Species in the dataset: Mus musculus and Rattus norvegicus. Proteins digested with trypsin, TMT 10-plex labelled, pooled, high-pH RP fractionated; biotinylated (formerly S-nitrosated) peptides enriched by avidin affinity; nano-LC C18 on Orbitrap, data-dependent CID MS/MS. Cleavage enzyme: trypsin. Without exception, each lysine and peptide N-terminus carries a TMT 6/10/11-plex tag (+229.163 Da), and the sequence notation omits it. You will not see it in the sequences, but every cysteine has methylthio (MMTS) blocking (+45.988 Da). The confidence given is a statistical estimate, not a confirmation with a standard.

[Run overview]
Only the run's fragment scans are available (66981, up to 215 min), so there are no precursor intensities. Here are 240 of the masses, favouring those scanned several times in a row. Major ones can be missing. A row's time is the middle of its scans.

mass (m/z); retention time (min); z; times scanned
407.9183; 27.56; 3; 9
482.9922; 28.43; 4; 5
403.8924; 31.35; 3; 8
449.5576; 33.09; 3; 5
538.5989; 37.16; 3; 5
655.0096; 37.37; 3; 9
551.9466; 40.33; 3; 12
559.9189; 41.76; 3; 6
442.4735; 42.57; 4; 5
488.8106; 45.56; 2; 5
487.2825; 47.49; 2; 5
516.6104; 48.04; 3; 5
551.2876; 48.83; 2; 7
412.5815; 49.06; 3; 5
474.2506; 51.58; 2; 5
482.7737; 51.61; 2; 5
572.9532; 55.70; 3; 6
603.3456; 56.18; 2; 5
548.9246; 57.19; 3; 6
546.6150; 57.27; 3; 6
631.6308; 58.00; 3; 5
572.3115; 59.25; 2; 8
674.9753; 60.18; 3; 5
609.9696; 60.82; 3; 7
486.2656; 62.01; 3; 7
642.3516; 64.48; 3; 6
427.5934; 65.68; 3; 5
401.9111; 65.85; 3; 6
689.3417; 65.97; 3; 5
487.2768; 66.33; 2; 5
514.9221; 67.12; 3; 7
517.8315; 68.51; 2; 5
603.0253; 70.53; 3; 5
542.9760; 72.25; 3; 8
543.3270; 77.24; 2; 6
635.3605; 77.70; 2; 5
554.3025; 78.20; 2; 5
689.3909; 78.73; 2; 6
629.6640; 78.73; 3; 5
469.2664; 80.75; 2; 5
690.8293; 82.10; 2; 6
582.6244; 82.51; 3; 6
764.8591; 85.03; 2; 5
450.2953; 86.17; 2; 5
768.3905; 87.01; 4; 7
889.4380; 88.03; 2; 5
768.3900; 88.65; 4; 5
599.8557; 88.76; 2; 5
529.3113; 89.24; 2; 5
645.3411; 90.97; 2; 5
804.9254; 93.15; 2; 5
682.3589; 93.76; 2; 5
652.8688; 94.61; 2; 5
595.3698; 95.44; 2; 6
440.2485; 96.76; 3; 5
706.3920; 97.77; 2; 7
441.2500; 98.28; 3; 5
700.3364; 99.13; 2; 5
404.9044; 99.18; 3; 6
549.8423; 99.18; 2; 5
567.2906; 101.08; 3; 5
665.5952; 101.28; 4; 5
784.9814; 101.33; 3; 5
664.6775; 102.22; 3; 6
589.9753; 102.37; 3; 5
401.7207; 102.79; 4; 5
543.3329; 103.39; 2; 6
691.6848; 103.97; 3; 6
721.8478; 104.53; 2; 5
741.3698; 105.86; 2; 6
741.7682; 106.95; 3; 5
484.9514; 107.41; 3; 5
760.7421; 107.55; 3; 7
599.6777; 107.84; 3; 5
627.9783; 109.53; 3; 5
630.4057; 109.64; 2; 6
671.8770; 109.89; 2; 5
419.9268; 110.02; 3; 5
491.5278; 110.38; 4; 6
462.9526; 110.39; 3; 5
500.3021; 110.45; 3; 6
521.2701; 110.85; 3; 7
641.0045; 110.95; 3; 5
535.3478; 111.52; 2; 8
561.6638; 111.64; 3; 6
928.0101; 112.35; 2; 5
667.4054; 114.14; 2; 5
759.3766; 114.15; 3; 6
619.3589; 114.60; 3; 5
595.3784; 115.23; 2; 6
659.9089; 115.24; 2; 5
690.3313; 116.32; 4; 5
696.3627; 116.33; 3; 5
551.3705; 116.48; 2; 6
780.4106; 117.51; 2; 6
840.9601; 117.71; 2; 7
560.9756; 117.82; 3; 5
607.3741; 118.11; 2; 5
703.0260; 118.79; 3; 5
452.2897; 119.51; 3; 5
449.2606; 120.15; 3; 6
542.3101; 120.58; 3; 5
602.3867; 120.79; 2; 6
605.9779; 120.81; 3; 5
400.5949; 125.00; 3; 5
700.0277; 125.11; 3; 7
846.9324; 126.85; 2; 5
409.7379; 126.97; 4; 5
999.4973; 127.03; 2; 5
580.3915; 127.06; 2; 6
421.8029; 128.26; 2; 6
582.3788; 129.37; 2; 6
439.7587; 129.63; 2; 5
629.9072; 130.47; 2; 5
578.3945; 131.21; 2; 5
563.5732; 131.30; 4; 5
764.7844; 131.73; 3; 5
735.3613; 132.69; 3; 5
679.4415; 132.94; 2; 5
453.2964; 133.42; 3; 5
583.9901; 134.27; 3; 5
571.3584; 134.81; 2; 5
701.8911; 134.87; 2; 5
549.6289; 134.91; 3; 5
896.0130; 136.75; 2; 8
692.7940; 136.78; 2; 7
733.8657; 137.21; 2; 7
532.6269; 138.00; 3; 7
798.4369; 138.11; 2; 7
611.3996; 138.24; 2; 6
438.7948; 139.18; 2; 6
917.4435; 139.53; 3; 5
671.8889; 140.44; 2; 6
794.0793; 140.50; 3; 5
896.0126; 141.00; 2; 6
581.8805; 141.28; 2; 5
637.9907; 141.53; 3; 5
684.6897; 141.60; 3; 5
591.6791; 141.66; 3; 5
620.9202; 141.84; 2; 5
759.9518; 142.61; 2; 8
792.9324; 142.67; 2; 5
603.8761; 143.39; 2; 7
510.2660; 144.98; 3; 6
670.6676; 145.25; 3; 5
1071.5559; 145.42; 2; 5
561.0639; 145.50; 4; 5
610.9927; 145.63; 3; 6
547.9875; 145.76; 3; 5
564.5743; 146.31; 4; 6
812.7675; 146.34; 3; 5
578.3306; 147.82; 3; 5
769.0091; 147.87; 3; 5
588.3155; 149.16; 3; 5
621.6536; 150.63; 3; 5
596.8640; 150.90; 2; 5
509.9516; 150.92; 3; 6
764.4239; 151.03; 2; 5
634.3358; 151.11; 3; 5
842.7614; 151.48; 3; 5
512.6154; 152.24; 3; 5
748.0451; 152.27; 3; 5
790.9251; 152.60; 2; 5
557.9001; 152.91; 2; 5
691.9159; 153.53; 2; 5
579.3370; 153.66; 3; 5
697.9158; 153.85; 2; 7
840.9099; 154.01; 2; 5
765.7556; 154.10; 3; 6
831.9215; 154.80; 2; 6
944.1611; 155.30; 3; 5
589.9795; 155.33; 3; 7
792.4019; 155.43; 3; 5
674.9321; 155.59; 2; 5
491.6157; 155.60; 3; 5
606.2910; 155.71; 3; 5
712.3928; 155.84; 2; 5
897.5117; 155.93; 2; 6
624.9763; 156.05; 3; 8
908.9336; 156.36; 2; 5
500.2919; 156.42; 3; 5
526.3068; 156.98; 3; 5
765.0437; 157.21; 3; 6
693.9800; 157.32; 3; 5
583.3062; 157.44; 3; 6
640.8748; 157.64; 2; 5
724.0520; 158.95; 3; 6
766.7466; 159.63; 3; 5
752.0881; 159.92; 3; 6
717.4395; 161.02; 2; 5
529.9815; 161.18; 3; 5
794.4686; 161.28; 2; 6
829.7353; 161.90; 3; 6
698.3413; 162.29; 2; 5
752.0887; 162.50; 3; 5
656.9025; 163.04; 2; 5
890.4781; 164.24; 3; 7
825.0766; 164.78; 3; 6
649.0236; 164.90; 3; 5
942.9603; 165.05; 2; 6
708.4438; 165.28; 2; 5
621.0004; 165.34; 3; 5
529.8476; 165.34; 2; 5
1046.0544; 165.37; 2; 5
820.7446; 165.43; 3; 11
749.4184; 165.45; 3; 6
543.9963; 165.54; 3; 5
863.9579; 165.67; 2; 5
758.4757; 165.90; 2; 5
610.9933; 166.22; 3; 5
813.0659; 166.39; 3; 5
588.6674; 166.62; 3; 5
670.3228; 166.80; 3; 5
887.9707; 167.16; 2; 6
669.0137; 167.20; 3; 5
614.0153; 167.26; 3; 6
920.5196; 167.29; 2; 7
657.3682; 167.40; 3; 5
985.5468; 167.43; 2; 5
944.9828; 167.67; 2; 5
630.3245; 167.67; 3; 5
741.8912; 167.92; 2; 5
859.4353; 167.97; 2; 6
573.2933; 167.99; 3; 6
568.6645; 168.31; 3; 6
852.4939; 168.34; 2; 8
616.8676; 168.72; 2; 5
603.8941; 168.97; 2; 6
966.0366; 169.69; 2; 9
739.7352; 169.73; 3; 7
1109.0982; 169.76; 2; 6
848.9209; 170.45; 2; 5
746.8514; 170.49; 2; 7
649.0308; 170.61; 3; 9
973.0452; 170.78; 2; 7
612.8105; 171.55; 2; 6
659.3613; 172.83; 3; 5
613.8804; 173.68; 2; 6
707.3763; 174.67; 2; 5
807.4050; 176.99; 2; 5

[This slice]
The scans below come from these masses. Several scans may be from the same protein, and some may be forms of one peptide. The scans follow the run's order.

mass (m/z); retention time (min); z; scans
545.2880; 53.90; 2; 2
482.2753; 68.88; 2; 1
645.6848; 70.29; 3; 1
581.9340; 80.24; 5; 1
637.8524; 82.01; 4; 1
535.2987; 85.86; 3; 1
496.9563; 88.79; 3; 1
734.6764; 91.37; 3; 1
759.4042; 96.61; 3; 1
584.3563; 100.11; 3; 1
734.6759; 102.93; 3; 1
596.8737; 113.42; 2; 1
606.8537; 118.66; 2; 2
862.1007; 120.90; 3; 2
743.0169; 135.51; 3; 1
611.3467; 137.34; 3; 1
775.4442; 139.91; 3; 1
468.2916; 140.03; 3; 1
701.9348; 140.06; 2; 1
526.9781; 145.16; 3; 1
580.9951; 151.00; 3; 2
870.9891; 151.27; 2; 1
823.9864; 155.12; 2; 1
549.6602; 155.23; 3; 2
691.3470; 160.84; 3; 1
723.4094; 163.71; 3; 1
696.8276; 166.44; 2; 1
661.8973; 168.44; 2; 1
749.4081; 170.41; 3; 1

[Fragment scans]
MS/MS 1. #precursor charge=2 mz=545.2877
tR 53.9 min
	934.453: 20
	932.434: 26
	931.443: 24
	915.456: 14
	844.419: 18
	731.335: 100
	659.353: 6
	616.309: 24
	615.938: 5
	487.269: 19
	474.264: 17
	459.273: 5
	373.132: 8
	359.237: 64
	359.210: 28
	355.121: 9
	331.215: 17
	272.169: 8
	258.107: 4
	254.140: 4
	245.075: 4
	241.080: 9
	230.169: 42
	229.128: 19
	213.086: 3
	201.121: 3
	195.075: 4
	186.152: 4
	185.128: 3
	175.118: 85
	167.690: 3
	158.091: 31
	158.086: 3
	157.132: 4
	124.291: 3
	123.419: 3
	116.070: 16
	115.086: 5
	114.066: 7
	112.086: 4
Leading candidate: EQEDLAR
ID confidence: very high, 99%
Runners-up: -
Identified fragments:
731.335	b4+
175.118	y1+
359.237	y3+
230.169	intact tag
158.091	y1-NH3+
359.210	b1+
616.309	b3+
487.269	b2+
229.128	y2-NH3+
844.419	b5+
474.264	y4+
331.215	a1+
915.456	b6+
355.121	int. QED-H2O
373.132	int. QED
459.273	a2+
112.086	R-NH3 immonium
245.075	int. ED
258.107	int. QE
157.132	int. LA-CO
185.128	int. LA

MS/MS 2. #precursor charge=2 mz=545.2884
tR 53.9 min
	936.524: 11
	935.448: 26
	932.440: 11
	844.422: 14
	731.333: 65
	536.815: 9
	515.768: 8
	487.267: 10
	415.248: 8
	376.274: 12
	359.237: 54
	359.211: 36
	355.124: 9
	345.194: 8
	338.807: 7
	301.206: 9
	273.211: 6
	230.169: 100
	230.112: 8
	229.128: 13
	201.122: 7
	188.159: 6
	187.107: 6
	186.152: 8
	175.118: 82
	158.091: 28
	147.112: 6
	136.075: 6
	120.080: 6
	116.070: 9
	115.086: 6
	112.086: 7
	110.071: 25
Same precursor as scan 1 and at about the same time. Recurring here: that scan's b1+, b2+, b4+, b5+, y1+ and y3+.
Leading candidate: EQEDLAR
ID confidence: high, 90%
Runners-up: -
Identified fragments:
230.169	intact tag
175.118	y1+
731.333	b4+
359.237	y3+
359.211	b1+
158.091	y1-NH3+
844.422	b5+
229.128	y2-NH3+
487.267	b2+
112.086	R-NH3 immonium

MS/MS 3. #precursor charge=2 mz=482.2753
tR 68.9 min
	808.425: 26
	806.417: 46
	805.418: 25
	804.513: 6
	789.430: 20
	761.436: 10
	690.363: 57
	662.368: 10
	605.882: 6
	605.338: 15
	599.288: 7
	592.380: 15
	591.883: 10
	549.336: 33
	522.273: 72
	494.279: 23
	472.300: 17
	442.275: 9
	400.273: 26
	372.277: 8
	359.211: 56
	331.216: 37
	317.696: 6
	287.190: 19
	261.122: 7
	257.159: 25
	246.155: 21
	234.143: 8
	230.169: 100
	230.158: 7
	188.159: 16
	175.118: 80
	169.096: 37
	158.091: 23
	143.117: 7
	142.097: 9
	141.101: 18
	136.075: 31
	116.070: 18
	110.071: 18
Leading candidate: no confident match

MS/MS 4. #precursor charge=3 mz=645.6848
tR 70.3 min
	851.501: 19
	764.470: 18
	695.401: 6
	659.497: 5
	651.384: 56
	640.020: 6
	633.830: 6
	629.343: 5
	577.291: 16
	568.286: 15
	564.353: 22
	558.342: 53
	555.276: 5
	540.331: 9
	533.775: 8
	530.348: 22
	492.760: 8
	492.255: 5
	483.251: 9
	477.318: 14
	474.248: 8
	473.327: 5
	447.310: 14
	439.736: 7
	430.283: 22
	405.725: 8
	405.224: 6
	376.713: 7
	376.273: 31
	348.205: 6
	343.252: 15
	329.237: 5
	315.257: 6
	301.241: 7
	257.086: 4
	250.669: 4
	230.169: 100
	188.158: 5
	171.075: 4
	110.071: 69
Leading candidate: ISQHGGSSTSLSSTK
ID confidence: very high, 99%
Runners-up: -
Identified fragments:
230.169	intact tag
110.071	H immonium
651.384	y4+
558.342	b3+
376.273	y1+
564.353	y3+
530.348	a3+
430.283	b2+
851.501	y6+
764.470	y5+
577.291	b10-H2O++
343.252	b1+
477.318	y2+
483.251	b8-H2O++
540.331	b3-H2O+
533.775	b9-H2O++
439.736	b7-H2O++
376.713	b5++
633.830	b11-H2O++
695.401	b4+
348.205	b4++
405.224	b6++
315.257	a1+
492.255	b8++

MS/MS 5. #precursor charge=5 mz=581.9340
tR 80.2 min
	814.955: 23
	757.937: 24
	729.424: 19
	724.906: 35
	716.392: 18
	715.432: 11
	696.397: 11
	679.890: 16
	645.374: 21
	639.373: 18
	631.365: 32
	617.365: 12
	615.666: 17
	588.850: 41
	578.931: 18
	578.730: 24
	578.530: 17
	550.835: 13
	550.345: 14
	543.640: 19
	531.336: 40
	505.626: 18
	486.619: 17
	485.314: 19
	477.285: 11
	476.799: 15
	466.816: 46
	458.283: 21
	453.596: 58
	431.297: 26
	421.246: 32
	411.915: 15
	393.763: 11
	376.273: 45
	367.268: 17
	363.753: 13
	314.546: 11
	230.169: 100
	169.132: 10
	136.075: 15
Leading candidate: RKPEYEPVGNTDEAQKK
ID confidence: very high, 99%
Runners-up: -
Identified fragments:
230.169	intact tag
453.596	b7+++
466.816	y4++
376.273	y1+
588.850	y6++
531.336	y5++
724.906	y9++
631.365	b6++
421.246	b6+++
431.297	y3++
757.937	b9++
578.730	precursor-NH3^5 isotope
814.955	b10++
543.640	b10+++
729.424	b8++
485.314	b4++
578.931	precursor-NH3^5 2nd isotope
716.392	y9-NH3++
505.626	b9+++
639.373	y7++
578.530	precursor-NH3^5
367.268	y2++
486.619	b8+++
615.666	b12+++
679.890	b7++
476.799	b4-NH3++
136.075	Y immonium
363.753	b2-NH3++
696.397	y8++

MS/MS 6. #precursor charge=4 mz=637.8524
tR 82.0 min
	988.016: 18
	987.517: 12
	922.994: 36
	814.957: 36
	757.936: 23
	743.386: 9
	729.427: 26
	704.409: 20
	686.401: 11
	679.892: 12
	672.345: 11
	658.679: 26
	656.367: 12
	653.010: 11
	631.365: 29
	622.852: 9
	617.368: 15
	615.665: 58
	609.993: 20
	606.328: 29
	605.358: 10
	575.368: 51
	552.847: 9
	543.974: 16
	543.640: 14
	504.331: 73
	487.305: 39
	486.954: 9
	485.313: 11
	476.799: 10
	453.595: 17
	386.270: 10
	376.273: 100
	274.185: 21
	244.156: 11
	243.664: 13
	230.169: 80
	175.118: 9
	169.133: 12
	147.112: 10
Compared with scan 5, this peptide measures about 357.25 Da lighter. The peaks in common include that scan's b7++, b7+++, b8++, b9++, b10++, b10+++, b12+++ and y1+.
Leading candidate: RKPEYEPVGNTDEAQK
ID confidence: very high, 99%
Runners-up: -
Identified fragments:
376.273	y1+
230.169	intact tag
504.331	y2+
615.665	b12+++
575.368	y3+
487.305	y2-NH3+
922.994	b12++
814.957	b10++
631.365	b6++
658.679	b13+++
729.427	b8++
757.936	b9++
704.409	y4+
988.016	b13++ isotope
453.595	b7+++
543.974	b10+++ isotope
543.640	b10+++
679.892	b7++
987.517	b13++
485.313	b4++
244.156	y2-NH3++
686.401	y4-H2O+
386.270	b1+
476.799	b4-NH3++
622.852	b6-NH3++

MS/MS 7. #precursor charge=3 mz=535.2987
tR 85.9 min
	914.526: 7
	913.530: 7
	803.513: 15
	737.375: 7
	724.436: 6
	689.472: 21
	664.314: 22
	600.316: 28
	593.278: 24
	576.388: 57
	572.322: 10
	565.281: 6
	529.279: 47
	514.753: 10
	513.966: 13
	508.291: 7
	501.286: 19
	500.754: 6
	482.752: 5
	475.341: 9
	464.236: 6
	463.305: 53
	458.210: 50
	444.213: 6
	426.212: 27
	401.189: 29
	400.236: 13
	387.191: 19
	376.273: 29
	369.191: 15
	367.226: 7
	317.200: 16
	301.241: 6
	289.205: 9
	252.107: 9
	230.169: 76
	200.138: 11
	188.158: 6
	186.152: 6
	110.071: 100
Leading candidate: SM[+15.9949]EAHNILSK
ID confidence: very high, 99%
Runners-up: -
Identified fragments:
110.071	H immonium
230.169	intact tag
576.388	y3+
463.305	y2+
458.210	b6++
529.279	b3-CH4SO+
376.273	y1+
401.189	b5++
600.316	b4-CH4SO+
593.278	b3+
664.314	b4+
689.472	y4+
317.200	b1+
803.513	y5+
400.236	b2-CH4SO+
513.966	precursor-CH4SO+++
514.753	b7++
289.205	a1+
252.107	int. HN
737.375	b5-CH4SO+
565.281	a3+
464.236	b2+

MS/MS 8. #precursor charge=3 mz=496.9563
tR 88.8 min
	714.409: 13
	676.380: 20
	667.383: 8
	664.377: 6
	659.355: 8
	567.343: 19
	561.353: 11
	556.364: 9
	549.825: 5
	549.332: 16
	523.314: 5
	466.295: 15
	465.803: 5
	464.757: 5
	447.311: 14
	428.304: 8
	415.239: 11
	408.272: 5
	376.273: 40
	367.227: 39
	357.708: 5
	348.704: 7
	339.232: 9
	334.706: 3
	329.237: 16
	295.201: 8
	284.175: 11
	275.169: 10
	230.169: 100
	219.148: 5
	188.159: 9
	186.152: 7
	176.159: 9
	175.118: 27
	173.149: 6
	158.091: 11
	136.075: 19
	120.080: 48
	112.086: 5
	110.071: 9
Leading candidate: HVTFVDNAK
ID confidence: very high, 99%
Runners-up: -
Identified fragments:
230.169	intact tag
120.080	F immonium
376.273	y1+
367.227	b1+
676.380	y4+
567.343	b3+
549.332	b3-H2O+
466.295	b2+
447.311	y2+
714.409	b4+
561.353	y3+
284.175	b3++
275.169	b3-H2O++
339.232	a1+
110.071	H immonium
659.355	y4-NH3+
348.704	b4-H2O++
357.708	b4++
464.757	b6++

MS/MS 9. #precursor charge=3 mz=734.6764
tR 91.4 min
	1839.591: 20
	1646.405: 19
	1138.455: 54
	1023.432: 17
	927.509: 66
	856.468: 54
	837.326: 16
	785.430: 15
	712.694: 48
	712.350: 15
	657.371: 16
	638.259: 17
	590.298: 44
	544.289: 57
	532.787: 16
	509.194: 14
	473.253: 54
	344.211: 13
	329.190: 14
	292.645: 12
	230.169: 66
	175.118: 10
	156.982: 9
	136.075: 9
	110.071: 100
Leading candidate: NEAIQAAHDSVAQEGQCR
ID confidence: very high, 99%
Runners-up: -
Identified fragments:
110.071	H immonium
927.509	b7+
230.169	intact tag
544.289	b3+
473.253	b2+
856.468	b6+
1138.455	y10+
590.298	b9++
638.259	y11++
1023.432	y9+
657.371	b4+
532.787	b8++
837.326	y7+
785.430	b5+
509.194	y4+
344.211	b1+
175.118	y1+

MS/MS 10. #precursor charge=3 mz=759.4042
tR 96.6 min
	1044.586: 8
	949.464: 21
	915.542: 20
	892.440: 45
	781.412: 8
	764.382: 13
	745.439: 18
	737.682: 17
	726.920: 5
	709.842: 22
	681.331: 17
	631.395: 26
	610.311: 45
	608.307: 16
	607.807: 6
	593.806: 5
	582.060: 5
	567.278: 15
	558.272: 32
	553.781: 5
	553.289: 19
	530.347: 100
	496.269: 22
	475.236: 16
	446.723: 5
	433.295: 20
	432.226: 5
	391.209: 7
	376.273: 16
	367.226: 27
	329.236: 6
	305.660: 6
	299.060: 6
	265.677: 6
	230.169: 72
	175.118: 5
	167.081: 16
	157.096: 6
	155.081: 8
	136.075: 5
Leading candidate: HEGGPGQGPSVEGLNTPGK
ID confidence: very high, 99%
Runners-up: -
Identified fragments:
530.347	y3+
230.169	intact tag
610.311	b4+
892.440	b7+
558.272	b10-H2O++
367.226	b1+
631.395	y4+
709.842	b13++
496.269	b2+
949.464	b8+
915.542	y7+
433.295	y2+
553.289	b3+
745.439	y5+
681.331	b12++
475.236	b8++
376.273	y1+
567.278	b10++
764.382	b6+
1044.586	y8+
155.081	int. GP
305.660	b4++
265.677	y3++
607.807	b11-H2O++
446.723	b7++

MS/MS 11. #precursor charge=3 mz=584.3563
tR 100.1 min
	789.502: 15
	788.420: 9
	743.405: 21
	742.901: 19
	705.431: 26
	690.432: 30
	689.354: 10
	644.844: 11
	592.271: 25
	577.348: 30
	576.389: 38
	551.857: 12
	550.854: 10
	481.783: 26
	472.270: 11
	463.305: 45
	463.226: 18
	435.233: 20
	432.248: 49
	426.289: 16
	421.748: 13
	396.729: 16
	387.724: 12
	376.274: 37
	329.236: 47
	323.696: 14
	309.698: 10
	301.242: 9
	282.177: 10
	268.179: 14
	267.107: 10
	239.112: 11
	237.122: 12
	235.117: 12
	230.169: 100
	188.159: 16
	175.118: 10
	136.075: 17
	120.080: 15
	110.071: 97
Leading candidate: VPHTQAVVLNSK
ID confidence: very high, 99%
Runners-up: -
Identified fragments:
230.169	intact tag
110.071	H immonium
432.248	b6++
329.236	b1+
463.305	y2+
376.274	y1+
577.348	y3+
690.432	y4+
481.783	b7++
396.729	b5++
426.289	b2+
789.502	y5+
323.696	b4-H2O++
387.724	b5-H2O++
235.117	int. PH
239.112	int. HT
282.177	b3++
301.242	a1+

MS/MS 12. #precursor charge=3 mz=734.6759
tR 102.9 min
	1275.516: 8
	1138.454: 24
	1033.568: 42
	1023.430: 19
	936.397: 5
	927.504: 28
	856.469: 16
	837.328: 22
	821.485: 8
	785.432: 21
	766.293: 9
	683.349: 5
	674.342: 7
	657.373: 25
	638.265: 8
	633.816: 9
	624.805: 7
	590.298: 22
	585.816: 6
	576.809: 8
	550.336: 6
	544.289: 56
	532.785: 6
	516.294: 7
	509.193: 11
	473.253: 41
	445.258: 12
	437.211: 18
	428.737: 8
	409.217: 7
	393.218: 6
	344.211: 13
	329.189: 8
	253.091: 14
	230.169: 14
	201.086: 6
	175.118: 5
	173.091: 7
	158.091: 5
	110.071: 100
Same precursor as scan 9, but 12 min later. Recurring here: scan 9's b8++, b9++, y1+, y4+, y7+, y9+, y10+ and y11++.
Leading candidate: NEAIQAAHDSVAQEGQCR
ID confidence: very high, 99%
Runners-up: -
Identified fragments:
110.071	H immonium
544.289	b3+
473.253	b2+
927.504	b7+
657.373	b4+
1138.454	y10+
837.328	y7+
590.298	b9++
785.432	b5+
1023.430	y9+
856.469	b6+
230.169	intact tag
253.091	int. HD
344.211	b1+
445.258	a2+
509.193	y4+
633.816	b10++
766.293	y6+
638.265	y11++
1275.516	y11+
516.294	a3+
624.805	b10-H2O++
674.342	b11-H2O++
173.091	int. EA-CO
201.086	int. EA
532.785	b8++
175.118	y1+
936.397	y8+
158.091	y1-NH3+
683.349	b11++

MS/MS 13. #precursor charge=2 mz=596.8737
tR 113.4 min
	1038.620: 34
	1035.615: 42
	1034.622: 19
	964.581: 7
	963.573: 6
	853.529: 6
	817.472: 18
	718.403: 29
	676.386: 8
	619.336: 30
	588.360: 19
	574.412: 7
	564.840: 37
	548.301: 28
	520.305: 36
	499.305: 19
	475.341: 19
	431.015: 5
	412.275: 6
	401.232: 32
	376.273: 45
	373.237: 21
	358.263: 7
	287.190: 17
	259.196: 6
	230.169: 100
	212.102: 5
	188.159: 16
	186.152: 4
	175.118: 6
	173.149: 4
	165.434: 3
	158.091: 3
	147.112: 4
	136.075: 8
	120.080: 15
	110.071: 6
Leading candidate: GNFAVVK
ID confidence: very high, 99%
Runners-up: -
Identified fragments:
230.169	intact tag
376.273	y1+
520.305	a3+
401.232	b2+
619.336	b4+
718.403	b5+
548.301	b3+
373.237	a2+
588.360	precursor-NH3++
475.341	y2+
817.472	b6+
287.190	b1+
120.080	F immonium
358.263	y1-H2O+
574.412	y3+
259.196	a1+

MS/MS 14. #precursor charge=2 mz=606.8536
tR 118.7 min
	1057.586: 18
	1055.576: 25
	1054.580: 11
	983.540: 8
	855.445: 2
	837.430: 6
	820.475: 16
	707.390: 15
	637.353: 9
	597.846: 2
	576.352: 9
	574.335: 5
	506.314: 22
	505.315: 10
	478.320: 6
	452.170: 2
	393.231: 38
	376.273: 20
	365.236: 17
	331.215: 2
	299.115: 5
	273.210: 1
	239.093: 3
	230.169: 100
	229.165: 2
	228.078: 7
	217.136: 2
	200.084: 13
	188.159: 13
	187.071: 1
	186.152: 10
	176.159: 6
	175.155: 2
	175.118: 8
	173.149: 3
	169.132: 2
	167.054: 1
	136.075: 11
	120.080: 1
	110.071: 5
Leading candidate: not identified

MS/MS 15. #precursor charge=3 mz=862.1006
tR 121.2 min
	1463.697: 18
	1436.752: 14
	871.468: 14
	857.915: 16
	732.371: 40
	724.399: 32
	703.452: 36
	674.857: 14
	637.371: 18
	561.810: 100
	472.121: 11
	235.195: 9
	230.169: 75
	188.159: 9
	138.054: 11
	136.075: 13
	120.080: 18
Leading candidate: KYQEDPEDSYFSSSSK
ID confidence: high, 90%
Runners-up: -
Identified fragments:
561.810	b5++
230.169	intact tag
732.371	b8++
724.399	y5+
120.080	F immonium
637.371	y4+
871.468	y6+
674.857	b7++
136.075	Y immonium

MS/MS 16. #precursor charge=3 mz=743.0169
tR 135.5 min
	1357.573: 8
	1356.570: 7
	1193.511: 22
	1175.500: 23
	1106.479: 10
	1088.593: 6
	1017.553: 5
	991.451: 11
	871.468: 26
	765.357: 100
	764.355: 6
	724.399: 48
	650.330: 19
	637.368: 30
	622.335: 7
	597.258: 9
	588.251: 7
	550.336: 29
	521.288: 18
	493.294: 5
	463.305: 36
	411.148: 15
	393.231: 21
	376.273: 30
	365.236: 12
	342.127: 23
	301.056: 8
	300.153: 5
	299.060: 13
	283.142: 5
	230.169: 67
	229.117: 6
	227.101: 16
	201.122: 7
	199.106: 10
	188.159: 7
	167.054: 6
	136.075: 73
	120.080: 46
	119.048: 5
Against scan 15, the neutral mass is about 357.25 Da lighter. Recurring here: that scan's y4+, y5+ and y6+.
Leading candidate: YQEDPEDSYFSSSSK
ID confidence: very high, 99%
Runners-up: -
Identified fragments:
765.357	b4+
136.075	Y immonium
230.169	intact tag
724.399	y5+
120.080	F immonium
463.305	y2+
376.273	y1+
637.368	y4+
550.336	y3+
871.468	y6+
342.127	int. EDP
1175.500	b8-H2O+
1193.511	b8+
393.231	b1+
650.330	b3+
521.288	b2+
227.101	int. PE
365.236	a1+
991.451	b6+
199.106	int. PE-CO
1106.479	b7+
1357.573	b9+ isotope
622.335	a3+
1356.570	b9+
493.294	a2+

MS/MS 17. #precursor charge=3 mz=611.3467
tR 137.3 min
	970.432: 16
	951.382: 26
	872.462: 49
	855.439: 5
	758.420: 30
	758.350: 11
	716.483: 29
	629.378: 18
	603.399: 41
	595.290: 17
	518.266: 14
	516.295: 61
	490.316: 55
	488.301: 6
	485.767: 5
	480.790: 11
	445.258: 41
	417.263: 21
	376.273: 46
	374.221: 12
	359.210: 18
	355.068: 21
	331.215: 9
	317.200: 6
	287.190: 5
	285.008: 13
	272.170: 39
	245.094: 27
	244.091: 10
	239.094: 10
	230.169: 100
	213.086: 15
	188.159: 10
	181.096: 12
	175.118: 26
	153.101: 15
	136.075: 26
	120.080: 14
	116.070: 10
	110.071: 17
Leading candidate: SGAALENPM[+15.9949]LLNK
ID confidence: very high, 99%
Runners-up: -
Identified fragments:
230.169	intact tag
516.295	b4+
490.316	y2+
872.462	b7+
376.273	y1+
603.399	y3+
445.258	b3+
758.420	b6+
716.483	y4+
245.094	int. PM[+15.9949]
417.263	a3+
629.378	b5+
374.221	b2+
480.790	y6++
244.091	int. EN
488.301	a4+
317.200	b1+
855.439	b7-NH3+

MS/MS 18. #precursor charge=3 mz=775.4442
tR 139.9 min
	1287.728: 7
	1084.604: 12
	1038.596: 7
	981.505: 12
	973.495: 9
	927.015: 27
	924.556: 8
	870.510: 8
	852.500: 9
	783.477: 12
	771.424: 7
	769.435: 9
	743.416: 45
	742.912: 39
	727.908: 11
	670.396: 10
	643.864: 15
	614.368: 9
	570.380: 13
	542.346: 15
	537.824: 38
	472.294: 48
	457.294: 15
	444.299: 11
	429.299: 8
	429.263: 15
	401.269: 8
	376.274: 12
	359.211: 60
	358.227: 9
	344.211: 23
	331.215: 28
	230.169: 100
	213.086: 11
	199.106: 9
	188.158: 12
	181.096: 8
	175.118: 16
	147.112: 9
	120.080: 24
Leading candidate: ELPTLSPAPDTGLSPSKR
ID confidence: high, 90%
Runners-up: -
Identified fragments:
230.169	intact tag
359.211	b1+
472.294	b2+
537.824	y8++
331.215	a1+
927.015	y16++
175.118	y1+
542.346	int. PSK
643.864	y10++
783.477	b5+
213.086	int. PD
727.908	y12++
444.299	a2+
670.396	b4+
769.435	precursor-H2O+++
199.106	int. PT
852.500	b6-H2O+
181.096	int. PT-H2O
870.510	b6+
771.424	y13++
1038.596	b8+

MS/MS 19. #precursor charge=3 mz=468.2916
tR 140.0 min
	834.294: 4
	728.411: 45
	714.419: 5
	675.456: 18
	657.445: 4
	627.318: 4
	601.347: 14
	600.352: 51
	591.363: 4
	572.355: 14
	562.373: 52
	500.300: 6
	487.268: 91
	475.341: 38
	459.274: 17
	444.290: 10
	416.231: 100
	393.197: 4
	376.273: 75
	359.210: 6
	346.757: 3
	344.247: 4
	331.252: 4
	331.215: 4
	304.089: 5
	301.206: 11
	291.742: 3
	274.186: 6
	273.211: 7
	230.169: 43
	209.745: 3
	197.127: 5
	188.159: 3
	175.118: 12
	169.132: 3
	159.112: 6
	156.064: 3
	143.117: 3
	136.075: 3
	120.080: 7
Leading candidate: ADALQLSVK
ID confidence: very high, 99%
Runners-up: -
Identified fragments:
416.231	b2+
487.268	b3+
376.273	y1+
562.373	y3+
600.352	b4+
728.411	b5+
230.169	intact tag
475.341	y2+
675.456	y4+
459.274	a3+
572.355	a4+
301.206	b1+
273.211	a1+
657.445	y4-H2O+

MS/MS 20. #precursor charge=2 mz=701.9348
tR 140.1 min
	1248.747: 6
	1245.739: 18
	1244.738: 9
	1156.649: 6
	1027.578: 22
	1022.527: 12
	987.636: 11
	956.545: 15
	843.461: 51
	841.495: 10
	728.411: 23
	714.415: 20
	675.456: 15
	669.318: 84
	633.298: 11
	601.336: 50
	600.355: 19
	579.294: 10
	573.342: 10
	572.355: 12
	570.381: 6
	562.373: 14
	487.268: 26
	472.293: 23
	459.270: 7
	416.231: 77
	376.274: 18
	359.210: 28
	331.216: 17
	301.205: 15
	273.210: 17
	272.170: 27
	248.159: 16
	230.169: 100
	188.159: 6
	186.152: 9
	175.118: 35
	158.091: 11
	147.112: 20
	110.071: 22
Same neutral mass as scan 19, at another charge and at about the same time. Recurring here: scan 19's b1+, b2+, b3+, b4+, b5+, y1+, y3+ and y4+.
Leading candidate: ADALQLSVK
ID confidence: very high, 99%
Runners-up: -
Identified fragments:
230.169	intact tag
416.231	b2+
487.268	b3+
728.411	b5+
600.355	b4+
376.274	y1+
273.210	a1+
301.205	b1+
675.456	y4+
562.373	y3+
572.355	a4+
987.636	y7+
841.495	b6+
459.270	a3+

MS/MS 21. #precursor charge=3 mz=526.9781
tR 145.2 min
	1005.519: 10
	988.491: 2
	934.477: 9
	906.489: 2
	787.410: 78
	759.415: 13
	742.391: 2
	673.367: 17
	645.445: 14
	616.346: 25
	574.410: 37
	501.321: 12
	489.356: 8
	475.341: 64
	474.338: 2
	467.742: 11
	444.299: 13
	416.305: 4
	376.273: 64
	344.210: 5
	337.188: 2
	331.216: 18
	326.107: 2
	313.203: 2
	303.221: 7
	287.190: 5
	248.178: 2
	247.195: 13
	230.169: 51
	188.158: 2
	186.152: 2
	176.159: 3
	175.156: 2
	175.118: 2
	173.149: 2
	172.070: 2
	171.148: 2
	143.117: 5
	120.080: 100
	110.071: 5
Compared with scan 13, this peptide measures about 386.18 Da heavier. Shared peaks include that scan's y1+, y2+ and y3+. Moved by the same mass: that scan's b1+ to 673.367 (b5+ here), b2+ to 787.410 (b6+ here), b3+ to 934.477 (b7+ here), b4+ to 1005.519 (b8+ here).
Leading candidate: TIGDGNFAVVK
ID confidence: very high, 99%
Runners-up: -
Identified fragments:
120.080	F immonium
787.410	b6+
376.273	y1+
475.341	y2+
230.169	intact tag
574.410	y3+
616.346	b4+
331.216	b1+
673.367	b5+
645.445	y4+
759.415	a6+
444.299	b2+
501.321	b3+
1005.519	b8+
934.477	b7+
303.221	a1+
416.305	a2+
172.070	int. GN
988.491	b8-NH3+

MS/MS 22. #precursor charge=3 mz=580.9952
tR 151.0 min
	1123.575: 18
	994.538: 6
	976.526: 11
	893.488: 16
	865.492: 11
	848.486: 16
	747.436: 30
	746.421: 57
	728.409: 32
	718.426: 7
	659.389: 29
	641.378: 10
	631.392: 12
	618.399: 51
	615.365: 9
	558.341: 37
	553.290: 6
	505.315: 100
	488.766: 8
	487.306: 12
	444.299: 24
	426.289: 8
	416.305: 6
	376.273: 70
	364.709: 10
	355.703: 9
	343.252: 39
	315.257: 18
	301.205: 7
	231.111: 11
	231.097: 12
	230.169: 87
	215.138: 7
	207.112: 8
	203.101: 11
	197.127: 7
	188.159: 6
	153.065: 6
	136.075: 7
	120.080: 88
Leading candidate: LTNTSFTEIEK
ID confidence: very high, 99%
Runners-up: -
Identified fragments:
505.315	y2+
120.080	F immonium
230.169	intact tag
376.273	y1+
746.421	b5+
618.399	y3+
343.252	b1+
558.341	b3+
728.409	b5-H2O+
747.436	y4+
659.389	b4+
444.299	b2+
315.257	a1+
1123.575	b8+
893.488	b6+
848.486	y5+
487.306	y2-H2O+
231.097	int. TE
631.392	a4+
865.492	a6+
203.101	int. TE-CO
976.526	b7-H2O+
641.378	b4-H2O+
426.289	b2-H2O+
718.426	a5+
994.538	b7+
416.305	a2+

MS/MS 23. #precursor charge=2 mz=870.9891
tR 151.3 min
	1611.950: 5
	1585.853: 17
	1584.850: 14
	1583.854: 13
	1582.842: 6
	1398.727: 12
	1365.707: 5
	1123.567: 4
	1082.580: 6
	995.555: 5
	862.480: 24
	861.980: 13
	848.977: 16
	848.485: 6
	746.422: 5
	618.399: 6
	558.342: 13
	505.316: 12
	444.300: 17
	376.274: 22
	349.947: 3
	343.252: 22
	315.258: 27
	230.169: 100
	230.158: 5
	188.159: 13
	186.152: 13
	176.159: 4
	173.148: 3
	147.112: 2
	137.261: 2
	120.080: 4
Same neutral mass as scan 22, at another charge and at about the same time. Shared peaks include scan 22's b2+, b3+, b5+, b8+, y1+, y2+, y3+ and y5+.
Leading candidate: LTNTSFTEIEK
ID confidence: very high, 99%
Runners-up: -
Identified fragments:
230.169	intact tag
315.258	a1+
862.480	precursor-NH3++
343.252	b1+
376.274	y1+
444.300	b2+
861.980	precursor-H2O++
558.342	b3+
1398.727	y10+
505.316	y2+
618.399	y3+
1082.580	y7+
848.485	y5+
746.422	b5+
995.555	y6+
1365.707	b10+
1123.567	b8+
120.080	F immonium

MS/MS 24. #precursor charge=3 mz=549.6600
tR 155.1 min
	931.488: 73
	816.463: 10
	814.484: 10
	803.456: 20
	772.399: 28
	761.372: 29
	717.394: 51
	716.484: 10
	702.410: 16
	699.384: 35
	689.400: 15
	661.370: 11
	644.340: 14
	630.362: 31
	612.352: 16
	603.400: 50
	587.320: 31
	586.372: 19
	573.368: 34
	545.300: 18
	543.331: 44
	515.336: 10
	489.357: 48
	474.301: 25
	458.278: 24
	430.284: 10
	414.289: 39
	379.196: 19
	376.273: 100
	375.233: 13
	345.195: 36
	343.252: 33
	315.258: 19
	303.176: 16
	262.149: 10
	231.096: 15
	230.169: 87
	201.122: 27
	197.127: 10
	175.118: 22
Leading candidate: LAESSVDLNLK
ID confidence: very high, 99%
Runners-up: -
Identified fragments:
376.273	y1+
230.169	intact tag
931.488	b7+
717.394	b5+
603.400	y3+
489.357	y2+
543.331	b3+
414.289	b2+
699.384	b5-H2O+
343.252	b1+
630.362	b4+
586.372	y3-NH3+
315.258	a1+
612.352	b4-H2O+
689.400	a5+
814.484	y5-NH3+
716.484	y4+
816.463	b6+
515.336	a3+

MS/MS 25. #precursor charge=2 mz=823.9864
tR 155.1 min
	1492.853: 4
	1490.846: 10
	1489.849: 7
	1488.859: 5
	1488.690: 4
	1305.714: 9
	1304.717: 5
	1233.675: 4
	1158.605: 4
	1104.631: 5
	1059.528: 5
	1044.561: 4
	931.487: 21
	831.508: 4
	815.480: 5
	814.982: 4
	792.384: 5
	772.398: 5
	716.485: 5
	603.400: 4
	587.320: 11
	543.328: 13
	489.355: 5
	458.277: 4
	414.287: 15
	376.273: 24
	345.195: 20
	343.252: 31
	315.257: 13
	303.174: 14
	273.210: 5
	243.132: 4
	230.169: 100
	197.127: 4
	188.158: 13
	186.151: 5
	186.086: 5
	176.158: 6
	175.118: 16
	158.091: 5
Same neutral mass as scan 24, in a different charge state and at about the same time. The peaks in common include that scan's b1+, b2+, b3+, b7+, y1+, y2+, y3+ and y4+.
Leading candidate: LAESSVDLNLK
ID confidence: very high, 99%
Runners-up: -
Identified fragments:
230.169	intact tag
343.252	b1+
376.273	y1+
931.487	b7+
414.287	b2+
543.328	b3+
315.257	a1+
1104.631	y8+
815.480	precursor-NH3++
1304.717	y10+
489.355	y2+
716.485	y4+
603.400	y3+
1158.605	b9+
831.508	y5+
814.982	precursor-H2O++
1044.561	b8+
1233.675	y9+

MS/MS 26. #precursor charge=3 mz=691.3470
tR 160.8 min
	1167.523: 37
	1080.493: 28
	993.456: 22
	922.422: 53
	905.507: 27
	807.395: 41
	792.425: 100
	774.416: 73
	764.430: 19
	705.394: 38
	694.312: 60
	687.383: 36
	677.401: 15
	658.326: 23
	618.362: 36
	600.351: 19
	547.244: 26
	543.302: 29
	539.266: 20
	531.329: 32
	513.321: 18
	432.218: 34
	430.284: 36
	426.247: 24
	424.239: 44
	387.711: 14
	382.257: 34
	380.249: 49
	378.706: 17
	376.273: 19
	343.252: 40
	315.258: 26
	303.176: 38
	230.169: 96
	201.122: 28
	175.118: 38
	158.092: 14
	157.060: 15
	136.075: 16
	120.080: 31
Leading candidate: LSTSSSISSADLFDEQR
ID confidence: very high, 99%
Runners-up: -
Identified fragments:
792.425	b6+
230.169	intact tag
774.416	b6-H2O+
694.312	y5+
922.422	y7+
807.395	y6+
343.252	b1+
705.394	b5+
175.118	y1+
303.176	y2+
1167.523	y10+
687.383	b5-H2O+
618.362	b4+
430.284	b2+
432.218	y3+
531.329	b3+
120.080	F immonium
201.122	int. SI
1080.493	y9+
905.507	b7+
315.258	a1+
547.244	y4+
993.456	y8+
764.430	a6+
600.351	b4-H2O+
513.321	b3-H2O+
677.401	a5+
158.092	y1-NH3+

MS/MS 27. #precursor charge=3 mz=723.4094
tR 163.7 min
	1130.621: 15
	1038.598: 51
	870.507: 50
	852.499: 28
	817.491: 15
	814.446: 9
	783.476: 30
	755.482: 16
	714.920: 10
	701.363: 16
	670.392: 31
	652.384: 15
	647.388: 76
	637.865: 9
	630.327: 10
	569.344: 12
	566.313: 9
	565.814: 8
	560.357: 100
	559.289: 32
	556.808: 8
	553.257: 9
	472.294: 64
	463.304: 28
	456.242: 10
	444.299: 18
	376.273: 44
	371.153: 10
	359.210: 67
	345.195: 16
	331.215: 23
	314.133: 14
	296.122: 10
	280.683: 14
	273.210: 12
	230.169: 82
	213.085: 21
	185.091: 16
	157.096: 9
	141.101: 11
Relative to scan 18, the neutral mass is about 156.10 Da lighter. Shared peaks include that scan's b1+, b2+, b4+, b5+, b6+ and b8+. Shifted by that mass, divided by the ion's charge: that scan's y10++ to 565.814 (y9++ here).
Leading candidate: ELPTLSPAPDTGLSPSK
ID confidence: very high, 99%
Runners-up: -
Identified fragments:
560.357	y3+
230.169	intact tag
647.388	y4+
359.210	b1+
472.294	b2+
1038.598	b8+
870.507	b6+
376.273	y1+
670.392	b4+
783.476	b5+
852.499	b6-H2O+
463.304	y2+
331.215	a1+
213.085	int. PD
444.299	a2+
755.482	a5+
185.091	int. SP
817.491	y6+
652.384	b4-H2O+
1130.621	y9+
314.133	int. PDT
280.683	y3++
569.344	b3+
371.153	int. PDTG
296.122	int. PDT-H2O
566.313	y15+++
157.096	int. SP-CO
565.814	y9++
556.808	y9-H2O++

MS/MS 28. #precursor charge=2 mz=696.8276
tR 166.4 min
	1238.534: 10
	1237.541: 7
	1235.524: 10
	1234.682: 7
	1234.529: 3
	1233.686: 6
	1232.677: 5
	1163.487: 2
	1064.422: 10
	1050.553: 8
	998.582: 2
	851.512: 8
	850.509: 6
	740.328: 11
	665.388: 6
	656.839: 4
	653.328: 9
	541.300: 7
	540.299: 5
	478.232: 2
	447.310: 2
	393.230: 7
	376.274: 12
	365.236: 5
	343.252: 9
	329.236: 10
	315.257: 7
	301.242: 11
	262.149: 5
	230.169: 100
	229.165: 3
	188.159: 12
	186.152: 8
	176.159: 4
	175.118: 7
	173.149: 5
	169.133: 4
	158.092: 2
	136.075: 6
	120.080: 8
Leading candidate: VCFDCGAK
ID confidence: very high, 99%
Runners-up: -
Identified fragments:
230.169	intact tag
376.274	y1+
301.242	a1+
740.328	b4+
1064.422	y7+
329.236	b1+
653.328	y4+
120.080	F immonium
447.310	y2+
478.232	b2+

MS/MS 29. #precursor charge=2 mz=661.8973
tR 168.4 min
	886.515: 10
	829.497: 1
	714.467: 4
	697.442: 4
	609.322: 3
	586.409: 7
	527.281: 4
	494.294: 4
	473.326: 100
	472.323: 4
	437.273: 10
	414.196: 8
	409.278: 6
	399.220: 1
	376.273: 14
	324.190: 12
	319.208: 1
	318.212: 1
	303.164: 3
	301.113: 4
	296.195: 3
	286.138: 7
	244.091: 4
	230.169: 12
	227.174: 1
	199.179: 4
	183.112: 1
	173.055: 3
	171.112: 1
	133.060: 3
Leading candidate: no confident match

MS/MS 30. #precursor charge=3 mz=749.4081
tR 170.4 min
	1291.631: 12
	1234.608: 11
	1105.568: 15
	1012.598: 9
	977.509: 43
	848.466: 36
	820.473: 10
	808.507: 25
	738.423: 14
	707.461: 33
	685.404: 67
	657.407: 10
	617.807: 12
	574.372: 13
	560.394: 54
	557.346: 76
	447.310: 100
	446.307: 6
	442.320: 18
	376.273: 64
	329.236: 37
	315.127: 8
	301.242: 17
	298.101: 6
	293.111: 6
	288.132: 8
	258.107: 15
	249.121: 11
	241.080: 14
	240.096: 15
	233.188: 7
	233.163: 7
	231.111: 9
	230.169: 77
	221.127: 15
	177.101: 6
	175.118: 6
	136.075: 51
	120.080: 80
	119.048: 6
Leading candidate: VLDQYEQEGFTFLAK
ID confidence: very high, 99%
Runners-up: -
Identified fragments:
447.310	y2+
120.080	F immonium
230.169	intact tag
557.346	b3+
685.404	b4+
376.273	y1+
560.394	y3+
136.075	Y immonium
977.509	b6+
329.236	b1+
848.466	b5+
707.461	y4+
808.507	y5+
442.320	b2+
301.242	a1+
240.096	int. EQ-H2O
1105.568	b7+
221.127	int. FT-CO
258.107	int. EQ
1291.631	b9+
1234.608	b8+
249.121	int. FT
657.407	a4+
820.473	a5+
231.111	int. FT-H2O
1012.598	y7+
315.127	int. QEG
293.111	int. YE

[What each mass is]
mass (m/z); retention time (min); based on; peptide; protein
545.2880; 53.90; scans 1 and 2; EQEDLAR; Arfgap3
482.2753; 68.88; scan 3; not assigned; -
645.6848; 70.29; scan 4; ISQHGGSSTSLSSTK; Dclk1
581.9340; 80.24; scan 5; RKPEYEPVGNTDEAQKK; Arfgap3
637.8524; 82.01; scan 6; RKPEYEPVGNTDEAQK; Arfgap3
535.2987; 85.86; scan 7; SM[+15.9949]EAHNILSK; Ssu72
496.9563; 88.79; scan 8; HVTFVDNAK; Atg7
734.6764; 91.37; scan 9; NEAIQAAHDSVAQEGQCR; Uchl1
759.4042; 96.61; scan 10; HEGGPGQGPSVEGLNTPGK; Arfgap3
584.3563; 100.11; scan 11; VPHTQAVVLNSK; Pi4kb
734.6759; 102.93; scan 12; NEAIQAAHDSVAQEGQCR; Uchl1
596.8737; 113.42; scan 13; GNFAVVK; Dclk1 (or a close relative)
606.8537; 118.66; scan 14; not assigned; -
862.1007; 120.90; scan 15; KYQEDPEDSYFSSSSK; Arfgap3
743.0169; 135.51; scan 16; YQEDPEDSYFSSSSK; Arfgap3
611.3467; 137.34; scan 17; SGAALENPM[+15.9949]LLNK; Atg7
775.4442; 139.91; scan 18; ELPTLSPAPDTGLSPSKR; Pi4kb
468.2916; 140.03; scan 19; ADALQLSVK; Jmjd6
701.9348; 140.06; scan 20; ADALQLSVK; Jmjd6
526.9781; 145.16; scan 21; TIGDGNFAVVK; Dclk1
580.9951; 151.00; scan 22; LTNTSFTEIEK; Arfgap3
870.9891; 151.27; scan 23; LTNTSFTEIEK; Arfgap3
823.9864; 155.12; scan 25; LAESSVDLNLK; Atg7
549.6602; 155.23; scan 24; LAESSVDLNLK; Atg7
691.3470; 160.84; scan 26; LSTSSSISSADLFDEQR; Arfgap3
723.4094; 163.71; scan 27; ELPTLSPAPDTGLSPSK; Pi4kb
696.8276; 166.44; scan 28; VCFDCGAK; Arfgap3
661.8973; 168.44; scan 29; not assigned; -
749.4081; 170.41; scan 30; VLDQYEQEGFTFLAK; Atg7

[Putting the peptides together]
- Scans 1, 2, 5, 6, 10, 15, 16, 22, 23, 26 and 28: 9 peptides of ADP-ribosylation factor GTPase-activating protein 3 (Arfgap3, Q4KLN7, Rattus norvegicus). These scans cover residues 24-31, 187-205, 238-248, 258-264, 341-356, 413-429 and 459-475 of its 525 residues.
- Scans 4, 13 and 21: 3 peptides of Serine/threonine-protein kinase DCLK1 (Dclk1, Q9JLM8, Mus musculus). These scans cover residues 346-360 and 411-421 of its 756 residues. 1 of the peptides could also come from a close relative.
- Scans 8, 17, 24, 25 and 30: 4 peptides of Ubiquitin-like modifier-activating enzyme ATG7 (Atg7, Q641Y5, Rattus norvegicus). These scans cover residues 114-126, 324-334, 377-385 and 648-662 of its 698 residues.
- Scans 11, 18 and 27: 3 peptides of Phosphatidylinositol 4-kinase beta (Pi4kb, O08561, Rattus norvegicus). These scans cover residues 253-270 and 381-392 of its 816 residues.